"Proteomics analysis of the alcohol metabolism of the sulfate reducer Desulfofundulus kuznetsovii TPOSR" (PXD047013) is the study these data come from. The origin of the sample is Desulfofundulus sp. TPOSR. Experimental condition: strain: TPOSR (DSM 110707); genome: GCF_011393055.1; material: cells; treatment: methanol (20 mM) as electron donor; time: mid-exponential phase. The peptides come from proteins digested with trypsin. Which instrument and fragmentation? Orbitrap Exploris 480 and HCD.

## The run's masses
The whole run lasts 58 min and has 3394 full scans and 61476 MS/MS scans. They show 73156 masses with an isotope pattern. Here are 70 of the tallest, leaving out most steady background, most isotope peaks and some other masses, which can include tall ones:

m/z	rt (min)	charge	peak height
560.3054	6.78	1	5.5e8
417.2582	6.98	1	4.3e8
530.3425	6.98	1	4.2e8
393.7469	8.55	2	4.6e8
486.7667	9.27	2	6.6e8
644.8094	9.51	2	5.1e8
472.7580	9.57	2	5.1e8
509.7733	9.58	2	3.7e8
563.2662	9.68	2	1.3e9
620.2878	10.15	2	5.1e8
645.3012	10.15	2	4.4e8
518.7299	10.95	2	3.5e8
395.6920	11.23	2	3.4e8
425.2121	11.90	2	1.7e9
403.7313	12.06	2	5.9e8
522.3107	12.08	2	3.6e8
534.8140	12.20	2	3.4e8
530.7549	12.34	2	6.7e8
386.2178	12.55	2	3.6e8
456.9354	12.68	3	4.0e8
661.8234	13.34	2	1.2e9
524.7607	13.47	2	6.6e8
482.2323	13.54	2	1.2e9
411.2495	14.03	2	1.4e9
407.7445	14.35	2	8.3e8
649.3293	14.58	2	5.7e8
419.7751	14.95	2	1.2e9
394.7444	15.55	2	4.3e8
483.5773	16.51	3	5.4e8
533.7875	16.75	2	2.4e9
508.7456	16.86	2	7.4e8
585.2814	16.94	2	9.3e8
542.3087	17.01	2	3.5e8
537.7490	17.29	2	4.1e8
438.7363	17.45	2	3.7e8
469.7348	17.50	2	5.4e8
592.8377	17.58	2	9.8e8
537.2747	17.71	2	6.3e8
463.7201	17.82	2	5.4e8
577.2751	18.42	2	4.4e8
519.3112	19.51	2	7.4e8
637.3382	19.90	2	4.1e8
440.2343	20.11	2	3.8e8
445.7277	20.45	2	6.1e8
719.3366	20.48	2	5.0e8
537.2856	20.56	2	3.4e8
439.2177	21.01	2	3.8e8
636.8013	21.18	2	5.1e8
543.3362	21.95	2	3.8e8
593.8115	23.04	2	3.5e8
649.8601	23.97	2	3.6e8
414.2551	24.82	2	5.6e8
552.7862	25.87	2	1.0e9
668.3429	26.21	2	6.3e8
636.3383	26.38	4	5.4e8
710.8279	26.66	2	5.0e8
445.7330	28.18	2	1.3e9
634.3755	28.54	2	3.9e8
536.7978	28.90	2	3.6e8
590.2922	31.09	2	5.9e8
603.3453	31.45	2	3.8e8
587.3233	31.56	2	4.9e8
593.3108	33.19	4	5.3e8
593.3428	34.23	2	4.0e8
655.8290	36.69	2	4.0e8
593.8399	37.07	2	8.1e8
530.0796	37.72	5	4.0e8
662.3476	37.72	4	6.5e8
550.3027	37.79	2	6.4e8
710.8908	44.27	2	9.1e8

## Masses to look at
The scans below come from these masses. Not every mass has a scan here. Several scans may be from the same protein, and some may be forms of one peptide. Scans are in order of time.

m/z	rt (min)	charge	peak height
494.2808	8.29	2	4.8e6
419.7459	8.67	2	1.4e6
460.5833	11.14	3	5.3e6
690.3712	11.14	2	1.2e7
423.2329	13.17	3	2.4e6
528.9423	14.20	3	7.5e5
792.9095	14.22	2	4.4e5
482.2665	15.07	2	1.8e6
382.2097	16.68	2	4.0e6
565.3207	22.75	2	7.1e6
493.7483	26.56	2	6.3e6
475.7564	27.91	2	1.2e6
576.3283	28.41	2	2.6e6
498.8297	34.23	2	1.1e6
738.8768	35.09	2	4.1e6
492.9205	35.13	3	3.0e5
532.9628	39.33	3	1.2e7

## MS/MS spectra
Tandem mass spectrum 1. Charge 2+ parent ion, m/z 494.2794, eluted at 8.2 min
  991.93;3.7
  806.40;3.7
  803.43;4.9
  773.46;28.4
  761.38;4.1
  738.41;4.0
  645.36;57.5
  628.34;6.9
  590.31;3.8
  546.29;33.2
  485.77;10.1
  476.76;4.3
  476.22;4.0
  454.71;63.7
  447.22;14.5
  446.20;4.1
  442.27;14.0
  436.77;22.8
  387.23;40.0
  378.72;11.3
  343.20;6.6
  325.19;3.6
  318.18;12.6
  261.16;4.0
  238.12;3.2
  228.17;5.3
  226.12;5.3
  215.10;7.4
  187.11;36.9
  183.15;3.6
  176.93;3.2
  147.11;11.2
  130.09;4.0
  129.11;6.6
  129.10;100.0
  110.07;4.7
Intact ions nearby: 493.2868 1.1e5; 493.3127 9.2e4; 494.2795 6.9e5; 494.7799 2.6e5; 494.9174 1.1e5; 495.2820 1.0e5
Fragment ions: 129.10 y1-H2O, 130.09 y1-NH3, 147.11 y1, 187.11 a2, 215.10 b2, 228.17 int. VK, 261.16 y2, 318.18 y3, 325.19 b3-H2O, 343.20 b3, 378.72 y7-NH3²⁺, 387.23 y7²⁺, 436.77 y8²⁺, 442.27 b4, 447.22 y4, 485.77 parent-NH3²⁺, 546.29 y5, 628.34 y6-NH3, 645.36 y6, 773.46 y7
Top candidate: DVKVVEGNK
Posterior probability: 0.99
Protein: Putative septation protein SpoVG (spoVG, A0A1M6CUM7, Desulfofundulus thermosubterraneus)

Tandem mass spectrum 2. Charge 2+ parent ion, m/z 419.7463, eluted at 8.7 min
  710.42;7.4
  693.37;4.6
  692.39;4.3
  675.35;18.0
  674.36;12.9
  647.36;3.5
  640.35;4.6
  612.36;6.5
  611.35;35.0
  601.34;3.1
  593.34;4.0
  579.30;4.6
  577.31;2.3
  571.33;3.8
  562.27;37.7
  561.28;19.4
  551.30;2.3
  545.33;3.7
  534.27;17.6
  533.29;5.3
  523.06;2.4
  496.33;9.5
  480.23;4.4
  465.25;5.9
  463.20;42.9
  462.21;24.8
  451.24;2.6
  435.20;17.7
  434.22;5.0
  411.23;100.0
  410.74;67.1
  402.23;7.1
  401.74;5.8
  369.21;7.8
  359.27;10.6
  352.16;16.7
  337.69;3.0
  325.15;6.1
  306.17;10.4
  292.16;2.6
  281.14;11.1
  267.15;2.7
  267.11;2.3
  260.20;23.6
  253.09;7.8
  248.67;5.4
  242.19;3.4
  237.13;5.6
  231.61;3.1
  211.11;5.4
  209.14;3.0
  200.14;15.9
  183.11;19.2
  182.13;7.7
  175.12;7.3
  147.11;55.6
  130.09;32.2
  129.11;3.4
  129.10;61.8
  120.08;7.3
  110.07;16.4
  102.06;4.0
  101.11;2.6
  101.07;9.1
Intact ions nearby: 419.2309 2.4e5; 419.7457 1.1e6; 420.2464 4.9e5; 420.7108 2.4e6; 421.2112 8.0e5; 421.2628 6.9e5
Fragment ions: 101.07 a1, 101.11 imm(K), 110.07 imm(H), 129.10 y1-H2O, 130.09 y1-NH3, 147.11 y1, 200.14 a2, 209.14 int. HV-CO, 211.11 b2-NH3, 231.61 b4-H2O²⁺, 237.13 int. HV, 242.19 y2-H2O, 248.67 y4²⁺, 253.09 int. DH, 260.20 y2, 281.14 b5-H2O²⁺, 306.17 y5²⁺, 325.15 b3-H2O, 337.69 b6-H2O²⁺, 352.16 int. VDH, 359.27 y3, 410.74 parent-H2O²⁺, 411.23 parent-NH3²⁺, 462.21 b4-H2O, 463.20 b4-NH3, 465.25 int. DHVL, 480.23 b4, 496.33 y4, 551.30 a5, 561.28 b5-H2O, 562.27 b5-NH3, 579.30 b5, 593.34 y5-H2O, 611.35 y5, 674.36 b6-H2O, 675.35 b6-NH3, 692.39 b6, 710.42 y6
Top candidate: QVDHVLK
Posterior probability: 0.99
Protein: Phenylacetate-coenzyme A ligase (SAMN02745219_00225, A0A1M6APC6, Desulfofundulus thermosubterraneus)

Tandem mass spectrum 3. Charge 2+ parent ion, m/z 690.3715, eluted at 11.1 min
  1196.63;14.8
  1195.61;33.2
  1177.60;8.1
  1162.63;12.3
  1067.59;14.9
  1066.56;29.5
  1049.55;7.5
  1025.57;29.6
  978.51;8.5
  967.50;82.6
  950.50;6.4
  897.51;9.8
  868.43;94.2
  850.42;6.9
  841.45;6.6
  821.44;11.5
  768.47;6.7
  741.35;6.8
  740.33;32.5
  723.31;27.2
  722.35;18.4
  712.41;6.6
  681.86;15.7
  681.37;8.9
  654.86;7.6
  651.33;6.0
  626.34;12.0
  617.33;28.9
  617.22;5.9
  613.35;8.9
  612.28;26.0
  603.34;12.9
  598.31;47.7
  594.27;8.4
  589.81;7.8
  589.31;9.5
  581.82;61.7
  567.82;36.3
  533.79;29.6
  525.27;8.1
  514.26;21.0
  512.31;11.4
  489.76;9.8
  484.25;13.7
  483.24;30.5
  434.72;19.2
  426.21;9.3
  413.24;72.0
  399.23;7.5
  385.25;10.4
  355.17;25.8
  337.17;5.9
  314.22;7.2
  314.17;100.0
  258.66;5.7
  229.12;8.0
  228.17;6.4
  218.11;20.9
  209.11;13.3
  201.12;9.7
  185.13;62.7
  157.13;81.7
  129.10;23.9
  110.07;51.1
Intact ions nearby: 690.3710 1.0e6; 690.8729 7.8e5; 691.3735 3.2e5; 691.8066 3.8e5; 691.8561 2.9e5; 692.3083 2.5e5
Fragment ions: 110.07 imm(H), 157.13 a2, 185.13 b2, 201.12 int. EV-CO, 209.11 int. AH, 218.11 y2, 228.17 int. VK, 229.12 int. EV, 314.17 b3, 337.17 y3-H2O, 355.17 y3, 385.25 a4, 413.24 b4, 426.21 y4, 434.72 y8²⁺, 483.24 y5, 484.25 y9²⁺, 512.31 b5, 525.27 y10-NH3²⁺, 533.79 y10²⁺, 581.82 b11²⁺, 589.31 y11-H2O²⁺, 589.81 y11-NH3²⁺, 594.27 y6-H2O, 598.31 y11²⁺, 612.28 y6, 617.33 b12²⁺, 654.86 y12²⁺, 681.37 parent-H2O²⁺, 681.86 parent-NH3²⁺, 723.31 y7-NH3, 740.33 y7, 768.47 b7, 850.42 y8-H2O, 868.43 y8, 897.51 b8, 967.50 y9, 1025.57 b10, 1049.55 y10-NH3, 1066.56 y10, 1162.63 b11, 1177.60 y11-H2O, 1195.61 y11
Top candidate: AIEVVKQEGAHAQ
Posterior probability: 0.99
Protein: Oxaloacetate decarboxylase, alpha subunit (SAMN02745219_00413, A0A1M6BJ42, Desulfofundulus thermosubterraneus)

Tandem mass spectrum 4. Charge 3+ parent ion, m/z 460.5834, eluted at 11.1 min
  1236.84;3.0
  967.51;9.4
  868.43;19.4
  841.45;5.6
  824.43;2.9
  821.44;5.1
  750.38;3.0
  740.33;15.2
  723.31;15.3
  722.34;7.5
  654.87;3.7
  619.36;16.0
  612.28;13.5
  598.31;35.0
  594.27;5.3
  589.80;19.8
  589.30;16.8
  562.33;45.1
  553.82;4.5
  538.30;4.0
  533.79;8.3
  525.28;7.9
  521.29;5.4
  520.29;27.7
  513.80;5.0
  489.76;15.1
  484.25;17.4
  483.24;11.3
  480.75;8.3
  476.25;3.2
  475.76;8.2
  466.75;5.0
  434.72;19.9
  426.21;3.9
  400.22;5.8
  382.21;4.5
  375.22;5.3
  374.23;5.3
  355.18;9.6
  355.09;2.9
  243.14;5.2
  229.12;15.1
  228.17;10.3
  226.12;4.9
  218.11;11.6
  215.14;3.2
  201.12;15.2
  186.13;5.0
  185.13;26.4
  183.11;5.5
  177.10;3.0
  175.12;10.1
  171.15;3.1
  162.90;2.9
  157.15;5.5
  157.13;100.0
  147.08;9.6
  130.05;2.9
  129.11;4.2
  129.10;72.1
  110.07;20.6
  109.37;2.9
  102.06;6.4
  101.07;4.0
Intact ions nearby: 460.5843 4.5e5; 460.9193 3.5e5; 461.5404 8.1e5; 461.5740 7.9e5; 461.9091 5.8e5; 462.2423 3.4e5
Same neutral mass as scan 3, at another charge and at about the same time. Shared peaks include that scan's y6, y7, y8, y8²⁺, y9, y9²⁺, y10²⁺ and y11²⁺.
Fragment ions: 101.07 imm(Q), 102.06 imm(E), 110.07 imm(H), 130.05 y1-NH3, 147.08 y1, 157.13 a2, 185.13 b2, 201.12 int. EV-CO, 215.14 int. IE-CO, 218.11 y2, 228.17 int. VK, 229.12 int. EV, 243.14 int. IE, 355.18 y3, 426.21 y4, 434.72 y8²⁺, 483.24 y5, 484.25 y9²⁺, 525.28 y10-NH3²⁺, 533.79 y10²⁺, 589.30 y11-H2O²⁺, 589.80 y11-NH3²⁺, 594.27 y6-H2O, 598.31 y11²⁺, 612.28 y6, 723.31 y7-NH3, 740.33 y7, 868.43 y8, 967.51 y9
Top candidate: AIEVVKQEGAHAQ
Posterior probability: 0.99
Protein: Oxaloacetate decarboxylase, alpha subunit (SAMN02745219_00413, A0A1M6BJ42, Desulfofundulus thermosubterraneus)

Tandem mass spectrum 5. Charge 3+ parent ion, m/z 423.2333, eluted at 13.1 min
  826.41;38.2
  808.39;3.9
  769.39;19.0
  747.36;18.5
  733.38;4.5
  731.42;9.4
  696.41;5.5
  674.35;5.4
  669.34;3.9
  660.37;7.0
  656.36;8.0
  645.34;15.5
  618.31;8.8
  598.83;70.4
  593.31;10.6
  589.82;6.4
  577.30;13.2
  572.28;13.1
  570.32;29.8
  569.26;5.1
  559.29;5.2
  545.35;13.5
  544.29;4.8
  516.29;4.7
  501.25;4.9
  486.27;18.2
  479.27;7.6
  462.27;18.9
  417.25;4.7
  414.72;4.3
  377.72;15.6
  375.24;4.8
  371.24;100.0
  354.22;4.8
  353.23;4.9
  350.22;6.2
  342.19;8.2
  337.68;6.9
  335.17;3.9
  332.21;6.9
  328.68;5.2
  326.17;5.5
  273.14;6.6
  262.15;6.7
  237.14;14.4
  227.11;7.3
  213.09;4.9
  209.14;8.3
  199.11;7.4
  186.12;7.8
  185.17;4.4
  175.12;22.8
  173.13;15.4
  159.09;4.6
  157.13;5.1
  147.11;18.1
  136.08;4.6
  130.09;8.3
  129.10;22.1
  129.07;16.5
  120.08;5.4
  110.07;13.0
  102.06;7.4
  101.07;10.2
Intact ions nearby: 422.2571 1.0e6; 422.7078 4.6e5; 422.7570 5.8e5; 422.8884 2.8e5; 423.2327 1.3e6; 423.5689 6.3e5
Fragment ions: 101.07 a2, 102.06 imm(E), 129.07 b2, 175.12 y1, 186.12 y3²⁺, 199.11 int. EP-CO, 213.09 int. DP, 227.11 int. EP, 326.17 b7-H2O²⁺, 335.17 b7²⁺, 353.23 y3-H2O, 354.22 y3-NH3, 371.24 y3, 486.27 y4, 544.29 a6, 570.32 y10²⁺, 572.28 b6, 589.82 y11-H2O²⁺, 598.83 y11²⁺, 669.34 b7, 696.41 y6
Top candidate: AGGTREPLDPVR
Posterior probability: 0.99
Protein: Coenzyme A biosynthesis bifunctional protein CoaBC (coaBC, A0A1M6BQP6, Desulfofundulus thermosubterraneus)

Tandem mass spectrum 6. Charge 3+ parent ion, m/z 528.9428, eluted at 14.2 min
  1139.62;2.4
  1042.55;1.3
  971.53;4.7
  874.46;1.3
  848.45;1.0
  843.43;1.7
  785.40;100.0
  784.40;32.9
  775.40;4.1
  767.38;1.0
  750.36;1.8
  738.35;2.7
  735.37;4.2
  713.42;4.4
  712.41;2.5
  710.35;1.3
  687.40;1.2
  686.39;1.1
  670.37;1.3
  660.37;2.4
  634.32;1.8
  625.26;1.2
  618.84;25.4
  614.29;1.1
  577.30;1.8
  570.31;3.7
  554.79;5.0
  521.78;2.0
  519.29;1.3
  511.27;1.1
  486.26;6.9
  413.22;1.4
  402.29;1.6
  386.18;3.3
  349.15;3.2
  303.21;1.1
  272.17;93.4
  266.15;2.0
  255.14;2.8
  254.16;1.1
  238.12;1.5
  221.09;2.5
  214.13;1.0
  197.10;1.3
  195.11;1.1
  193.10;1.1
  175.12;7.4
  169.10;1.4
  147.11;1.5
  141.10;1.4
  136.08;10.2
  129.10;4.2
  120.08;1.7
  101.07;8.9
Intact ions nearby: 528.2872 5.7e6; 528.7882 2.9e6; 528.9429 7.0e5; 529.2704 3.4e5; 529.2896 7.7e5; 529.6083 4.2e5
Fragment ions: 101.07 imm(Q), 129.10 y1-H2O, 136.08 imm(Y), 147.11 y1, 193.10 a2, 221.09 b2, 266.15 int. PPA, 303.21 y2, 349.15 b3, 402.29 y3, 486.26 y8²⁺, 521.78 y9²⁺, 570.31 y10²⁺, 577.30 int. PPAPVD, 614.29 b6, 618.84 y11²⁺, 660.37 y5, 775.40 y6, 874.46 y7, 971.53 y8, 1042.55 y9, 1139.62 y10
Top candidate: YGQPPAPVDEEVRK
Posterior probability: 0.99
Protein: Oxaloacetate decarboxylase, alpha subunit (SAMN02745219_00413, A0A1M6BJ42, Desulfofundulus thermosubterraneus)

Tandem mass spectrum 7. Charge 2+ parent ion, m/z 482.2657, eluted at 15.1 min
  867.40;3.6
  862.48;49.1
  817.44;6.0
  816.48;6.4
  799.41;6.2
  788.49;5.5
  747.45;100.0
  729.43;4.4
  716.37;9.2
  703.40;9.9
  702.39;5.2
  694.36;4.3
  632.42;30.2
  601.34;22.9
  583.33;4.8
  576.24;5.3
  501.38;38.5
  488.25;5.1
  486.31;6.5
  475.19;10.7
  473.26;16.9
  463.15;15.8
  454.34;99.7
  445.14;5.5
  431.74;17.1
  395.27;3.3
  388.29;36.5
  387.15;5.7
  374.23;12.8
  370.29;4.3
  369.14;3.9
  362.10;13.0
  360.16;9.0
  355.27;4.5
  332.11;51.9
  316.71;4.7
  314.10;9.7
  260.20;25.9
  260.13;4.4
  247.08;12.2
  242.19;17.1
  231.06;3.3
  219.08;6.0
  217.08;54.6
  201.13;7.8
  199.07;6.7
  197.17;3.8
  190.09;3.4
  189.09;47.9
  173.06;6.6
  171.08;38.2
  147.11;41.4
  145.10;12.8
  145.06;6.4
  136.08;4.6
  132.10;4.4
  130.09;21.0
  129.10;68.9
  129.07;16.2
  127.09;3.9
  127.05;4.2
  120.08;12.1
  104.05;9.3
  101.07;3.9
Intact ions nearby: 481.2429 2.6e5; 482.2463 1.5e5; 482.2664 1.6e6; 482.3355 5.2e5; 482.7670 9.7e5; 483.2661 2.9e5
Fragment ions: 104.05 imm(M), 129.10 y1-H2O, 130.09 y1-NH3, 147.11 y1, 189.09 a2, 199.07 b2-H2O, 217.08 b2, 219.08 int. DM-CO, 231.06 int. DD, 242.19 y2-H2O, 247.08 int. DM, 260.20 y2, 314.10 b3-H2O, 316.71 y5²⁺, 332.11 b3, 355.27 int. IKI, 360.16 int. DMI, 362.10 int. DDM, 370.29 y3-H2O, 374.23 y6²⁺, 388.29 y3, 431.74 y7²⁺, 463.15 b4, 473.26 parent-H2O²⁺, 475.19 int. DDMI, 486.31 int. MIKI, 501.38 y4, 576.24 b5, 632.42 y5, 729.43 y6-H2O, 747.45 y6, 799.41 b7-H2O, 862.48 y7
Top candidate: TDDMIKIK
Posterior probability: 0.99
Protein: Phenylacetate-coenzyme A ligase (SAMN02745219_00225, A0A1M6APC6, Desulfofundulus thermosubterraneus)

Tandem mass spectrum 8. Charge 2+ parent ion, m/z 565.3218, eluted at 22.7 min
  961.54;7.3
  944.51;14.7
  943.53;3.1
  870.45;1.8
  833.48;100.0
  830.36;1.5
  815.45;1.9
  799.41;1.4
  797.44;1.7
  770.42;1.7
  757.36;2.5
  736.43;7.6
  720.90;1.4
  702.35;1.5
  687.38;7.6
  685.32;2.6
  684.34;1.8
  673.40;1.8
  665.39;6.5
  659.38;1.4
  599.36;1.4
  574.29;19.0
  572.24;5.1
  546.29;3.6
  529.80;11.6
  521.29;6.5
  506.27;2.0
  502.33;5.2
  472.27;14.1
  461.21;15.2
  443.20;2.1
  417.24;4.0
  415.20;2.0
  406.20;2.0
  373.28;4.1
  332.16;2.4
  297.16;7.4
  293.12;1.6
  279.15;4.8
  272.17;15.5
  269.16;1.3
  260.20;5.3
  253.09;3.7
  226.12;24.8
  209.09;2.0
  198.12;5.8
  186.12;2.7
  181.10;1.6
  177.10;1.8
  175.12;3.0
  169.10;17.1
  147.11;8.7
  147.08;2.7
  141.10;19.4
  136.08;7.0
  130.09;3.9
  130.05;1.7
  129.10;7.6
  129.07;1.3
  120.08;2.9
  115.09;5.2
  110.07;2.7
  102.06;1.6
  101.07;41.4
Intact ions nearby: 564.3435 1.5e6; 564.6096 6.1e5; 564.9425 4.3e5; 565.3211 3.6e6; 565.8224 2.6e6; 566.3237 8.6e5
Fragment ions: 101.07 imm(Q), 102.06 imm(E), 129.10 y1-H2O, 130.09 y1-NH3, 136.08 imm(Y), 141.10 a2, 147.11 y1, 169.10 b2, 198.12 int. PQ-CO, 226.12 int. PQ, 260.20 y2, 269.16 a3, 279.15 b3-H2O, 293.12 int. YE, 297.16 b3, 332.16 int. PAY, 373.28 y3, 406.20 int. YEI, 417.24 y7²⁺, 461.21 int. PAYE, 472.27 y8-H2O²⁺, 502.33 y4, 521.29 y9-NH3²⁺, 529.80 y9²⁺, 574.29 int. PAYEI, 665.39 y5, 687.38 int. PAYEII, 736.43 y6, 757.36 b7, 833.48 y7, 943.53 y8-H2O, 944.51 y8-NH3, 961.54 y8
Top candidate: APQPAYEIIK
Posterior probability: 0.99
Protein: Oxaloacetate decarboxylase, alpha subunit (SAMN02745219_00413, A0A1M6BJ42, Desulfofundulus thermosubterraneus)

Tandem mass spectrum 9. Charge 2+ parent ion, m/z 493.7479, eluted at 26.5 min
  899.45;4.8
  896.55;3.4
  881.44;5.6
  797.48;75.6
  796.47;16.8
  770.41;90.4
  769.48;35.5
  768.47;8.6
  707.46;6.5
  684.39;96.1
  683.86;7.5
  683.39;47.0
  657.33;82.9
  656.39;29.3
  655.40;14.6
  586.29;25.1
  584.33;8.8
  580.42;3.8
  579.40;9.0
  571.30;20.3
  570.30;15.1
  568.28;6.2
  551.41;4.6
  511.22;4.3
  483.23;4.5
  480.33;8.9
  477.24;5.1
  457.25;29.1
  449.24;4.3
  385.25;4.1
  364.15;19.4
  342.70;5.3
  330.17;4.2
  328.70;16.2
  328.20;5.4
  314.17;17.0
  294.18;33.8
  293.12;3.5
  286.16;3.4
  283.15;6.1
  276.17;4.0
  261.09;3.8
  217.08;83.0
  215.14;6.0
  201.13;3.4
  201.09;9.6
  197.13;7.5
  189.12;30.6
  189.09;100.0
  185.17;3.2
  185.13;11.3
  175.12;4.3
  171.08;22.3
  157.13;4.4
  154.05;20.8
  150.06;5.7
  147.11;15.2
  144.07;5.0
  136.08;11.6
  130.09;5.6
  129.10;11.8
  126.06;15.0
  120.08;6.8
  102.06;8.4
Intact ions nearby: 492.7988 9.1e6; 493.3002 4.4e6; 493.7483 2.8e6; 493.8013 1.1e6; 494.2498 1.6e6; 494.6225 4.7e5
Fragment ions: 102.06 imm(E), 120.08 imm(F), 129.10 y1-H2O, 130.09 y1-NH3, 136.08 imm(Y), 147.11 y1, 157.13 int. IA-CO, 185.13 int. IA, 189.09 a2, 201.09 int. AE, 217.08 b2, 276.17 y2-H2O, 293.12 int. EY, 294.18 y2, 314.17 int. EIA, 330.17 b3, 364.15 int. AEY, 457.25 y3, 511.22 int. AEYF, 568.28 y4-H2O, 586.29 y4, 657.33 y5, 770.41 y6, 881.44 y7-H2O, 899.45 y7
Top candidate: SEIAEYFK
Posterior probability: 0.99
Protein: Oxaloacetate decarboxylase, alpha subunit (SAMN02745219_00413, A0A1M6BJ42, Desulfofundulus thermosubterraneus)

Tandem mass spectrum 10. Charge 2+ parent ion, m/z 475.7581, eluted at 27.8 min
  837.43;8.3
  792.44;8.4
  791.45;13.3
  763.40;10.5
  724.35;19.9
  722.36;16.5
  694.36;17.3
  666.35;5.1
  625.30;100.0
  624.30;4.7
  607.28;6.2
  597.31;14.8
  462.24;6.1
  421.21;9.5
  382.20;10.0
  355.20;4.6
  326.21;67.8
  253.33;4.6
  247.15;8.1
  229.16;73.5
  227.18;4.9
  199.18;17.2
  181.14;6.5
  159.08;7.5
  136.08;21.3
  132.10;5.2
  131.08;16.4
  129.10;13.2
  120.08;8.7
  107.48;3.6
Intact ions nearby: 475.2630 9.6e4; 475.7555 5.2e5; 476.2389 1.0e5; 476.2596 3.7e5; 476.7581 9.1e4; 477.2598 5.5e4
Fragment ions: 120.08 imm(F), 132.10 y1, 136.08 imm(Y), 229.16 y2, 326.21 y3, 462.24 b4, 597.31 a5, 625.30 b5, 694.36 a6, 722.36 b6
Top candidate: KEFGYPPL
Posterior probability: 0.95
Protein: Oxaloacetate decarboxylase, alpha subunit (SAMN02745219_00413, A0A1M6BJ42, Desulfofundulus thermosubterraneus)

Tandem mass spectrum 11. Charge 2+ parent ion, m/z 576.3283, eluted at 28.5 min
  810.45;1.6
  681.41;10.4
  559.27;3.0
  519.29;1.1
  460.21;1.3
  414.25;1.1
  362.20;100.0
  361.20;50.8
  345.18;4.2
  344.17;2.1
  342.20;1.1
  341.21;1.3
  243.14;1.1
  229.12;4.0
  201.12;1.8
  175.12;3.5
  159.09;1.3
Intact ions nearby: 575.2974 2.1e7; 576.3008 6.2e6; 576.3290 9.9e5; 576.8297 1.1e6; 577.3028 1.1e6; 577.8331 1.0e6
Fragment ions: 175.12 y1, 201.12 a2, 229.12 b2, 341.21 y7²⁺, 342.20 b3, 414.25 y4, 681.41 y7, 810.45 y8
Top candidate: DLLEPGLPAAR
Posterior probability: 0.90
Protein: Oxaloacetate decarboxylase, alpha subunit (SAMN02745219_00413, A0A1M6BJ42, Desulfofundulus thermosubterraneus)

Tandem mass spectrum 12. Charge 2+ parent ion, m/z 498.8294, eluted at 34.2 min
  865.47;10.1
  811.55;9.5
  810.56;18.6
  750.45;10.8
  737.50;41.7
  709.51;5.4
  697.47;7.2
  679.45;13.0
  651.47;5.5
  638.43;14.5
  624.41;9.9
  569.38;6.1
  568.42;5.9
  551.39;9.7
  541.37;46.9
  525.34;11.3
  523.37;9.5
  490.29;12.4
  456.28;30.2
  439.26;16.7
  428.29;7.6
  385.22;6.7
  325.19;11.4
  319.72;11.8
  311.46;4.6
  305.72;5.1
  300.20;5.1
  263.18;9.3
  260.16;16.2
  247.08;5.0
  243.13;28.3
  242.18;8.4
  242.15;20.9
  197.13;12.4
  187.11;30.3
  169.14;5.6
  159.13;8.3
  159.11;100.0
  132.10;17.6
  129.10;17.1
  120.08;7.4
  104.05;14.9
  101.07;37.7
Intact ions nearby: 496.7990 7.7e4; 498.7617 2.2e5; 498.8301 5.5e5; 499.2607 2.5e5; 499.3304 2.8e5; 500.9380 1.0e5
Fragment ions: 101.07 imm(Q), 132.10 y1, 159.11 a2, 169.14 int. PV-CO, 187.11 b2, 197.13 int. PV, 242.15 y2-H2O, 243.13 y2-NH3, 260.16 y2, 300.20 b3, 319.72 b6²⁺, 325.19 int. PVQ, 428.29 b4, 439.26 y4-NH3, 456.28 y4, 523.37 b5-H2O, 541.37 b5, 569.38 y5, 638.43 b6, 697.47 y6, 709.51 a7, 737.50 b7, 810.56 y7
Top candidate: SVLKIPVQL
Posterior probability: 0.99
Protein: Oxaloacetate decarboxylase, alpha subunit (SAMN02745219_00413, A0A1M6BJ42, Desulfofundulus thermosubterraneus)

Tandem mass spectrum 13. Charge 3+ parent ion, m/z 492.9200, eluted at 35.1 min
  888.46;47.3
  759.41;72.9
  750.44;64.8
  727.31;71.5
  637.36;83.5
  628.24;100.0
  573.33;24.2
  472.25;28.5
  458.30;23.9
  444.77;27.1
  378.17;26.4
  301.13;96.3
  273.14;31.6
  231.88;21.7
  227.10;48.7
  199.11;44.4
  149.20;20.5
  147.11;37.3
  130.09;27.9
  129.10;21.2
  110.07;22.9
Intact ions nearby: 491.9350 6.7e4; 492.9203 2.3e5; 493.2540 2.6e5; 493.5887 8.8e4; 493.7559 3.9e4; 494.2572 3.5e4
Fragment ions: 110.07 imm(H), 129.10 y1-H2O, 130.09 y1-NH3, 147.11 y1, 273.14 a2, 301.13 b2, 378.17 int. TEF, 628.24 b5, 637.36 y5, 727.31 b6, 750.44 y6
Top candidate: HYPDDVLTEFIK
Posterior probability: 0.90
Protein: Oxaloacetate decarboxylase, alpha subunit (SAMN02745219_00413, A0A1M6BJ42, Desulfofundulus thermosubterraneus)

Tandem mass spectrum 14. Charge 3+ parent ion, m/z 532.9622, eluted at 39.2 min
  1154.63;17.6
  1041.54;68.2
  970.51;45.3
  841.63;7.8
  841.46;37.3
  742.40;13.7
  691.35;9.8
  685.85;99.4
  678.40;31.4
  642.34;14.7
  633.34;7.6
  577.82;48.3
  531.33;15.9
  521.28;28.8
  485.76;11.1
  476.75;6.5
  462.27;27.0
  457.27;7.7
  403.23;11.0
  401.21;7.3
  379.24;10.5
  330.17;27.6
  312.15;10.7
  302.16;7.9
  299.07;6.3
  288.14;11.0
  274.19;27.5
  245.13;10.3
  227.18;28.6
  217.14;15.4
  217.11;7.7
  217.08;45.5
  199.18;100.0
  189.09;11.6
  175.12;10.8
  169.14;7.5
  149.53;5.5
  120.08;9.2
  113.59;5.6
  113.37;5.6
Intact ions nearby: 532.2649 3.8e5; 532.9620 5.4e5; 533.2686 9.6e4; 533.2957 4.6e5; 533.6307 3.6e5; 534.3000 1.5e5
Fragment ions: 120.08 imm(F), 175.12 y1, 189.09 int. SE-CO, 199.18 a2, 217.08 int. SE, 227.18 b2, 274.19 y2, 330.17 int. LSE, 401.21 int. SEIA, 403.23 y3, 476.75 y7-H2O²⁺, 485.76 y7²⁺, 521.28 y8²⁺, 531.33 y4, 577.82 y9²⁺, 633.34 y10-H2O²⁺, 642.34 y10²⁺, 678.40 y5, 685.85 y11²⁺, 742.40 y12²⁺, 841.46 y6, 970.51 y7, 1041.54 y8, 1154.63 y9
Top candidate: LLSEIAEYFKEVR
Posterior probability: 0.99
Protein: Oxaloacetate decarboxylase, alpha subunit (SAMN02745219_00413, A0A1M6BJ42, Desulfofundulus thermosubterraneus)

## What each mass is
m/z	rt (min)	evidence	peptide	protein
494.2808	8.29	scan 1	DVKVVEGNK	spoVG
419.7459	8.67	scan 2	QVDHVLK	Phenylacetate-coenzyme A ligase (A0A1M6APC6)
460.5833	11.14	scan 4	AIEVVKQEGAHAQ	Oxaloacetate decarboxylase, alpha subunit (A0A1M6BJ42)
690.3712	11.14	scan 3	AIEVVKQEGAHAQ	Oxaloacetate decarboxylase, alpha subunit (A0A1M6BJ42)
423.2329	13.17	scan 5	AGGTREPLDPVR	coaBC
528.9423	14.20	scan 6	YGQPPAPVDEEVRK	Oxaloacetate decarboxylase, alpha subunit (A0A1M6BJ42)
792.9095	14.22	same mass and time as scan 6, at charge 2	YGQPPAPVDEEVRK	Oxaloacetate decarboxylase, alpha subunit (A0A1M6BJ42)
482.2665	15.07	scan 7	TDDMIKIK	Phenylacetate-coenzyme A ligase (A0A1M6APC6)
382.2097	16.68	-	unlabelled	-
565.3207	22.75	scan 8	APQPAYEIIK	Oxaloacetate decarboxylase, alpha subunit (A0A1M6BJ42)
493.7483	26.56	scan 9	SEIAEYFK	Oxaloacetate decarboxylase, alpha subunit (A0A1M6BJ42)
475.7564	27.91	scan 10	KEFGYPPL	Oxaloacetate decarboxylase, alpha subunit (A0A1M6BJ42)
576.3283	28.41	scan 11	DLLEPGLPAAR	Oxaloacetate decarboxylase, alpha subunit (A0A1M6BJ42)
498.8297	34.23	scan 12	SVLKIPVQL	Oxaloacetate decarboxylase, alpha subunit (A0A1M6BJ42)
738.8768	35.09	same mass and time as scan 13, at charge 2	HYPDDVLTEFIK	Oxaloacetate decarboxylase, alpha subunit (A0A1M6BJ42)
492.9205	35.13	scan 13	HYPDDVLTEFIK	Oxaloacetate decarboxylase, alpha subunit (A0A1M6BJ42)
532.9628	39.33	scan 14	LLSEIAEYFKEVR	Oxaloacetate decarboxylase, alpha subunit (A0A1M6BJ42)

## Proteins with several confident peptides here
- Scans 2 and 7: 2 peptides of Phenylacetate-coenzyme A ligase (SAMN02745219_00225, A0A1M6APC6, Desulfofundulus thermosubterraneus). These scans cover residues 328-335 and 343-349 of its 428 residues.
- Scans 3, 4, 6, 8, 9, 10, 11, 12, 13 and 14: 9 peptides of Oxaloacetate decarboxylase, alpha subunit (SAMN02745219_00413, A0A1M6BJ42, Desulfofundulus thermosubterraneus). These scans cover residues 94-105, 130-142, 183-192, 196-204, 264-276, 331-338, 374-387 and 402-412 of its 463 residues.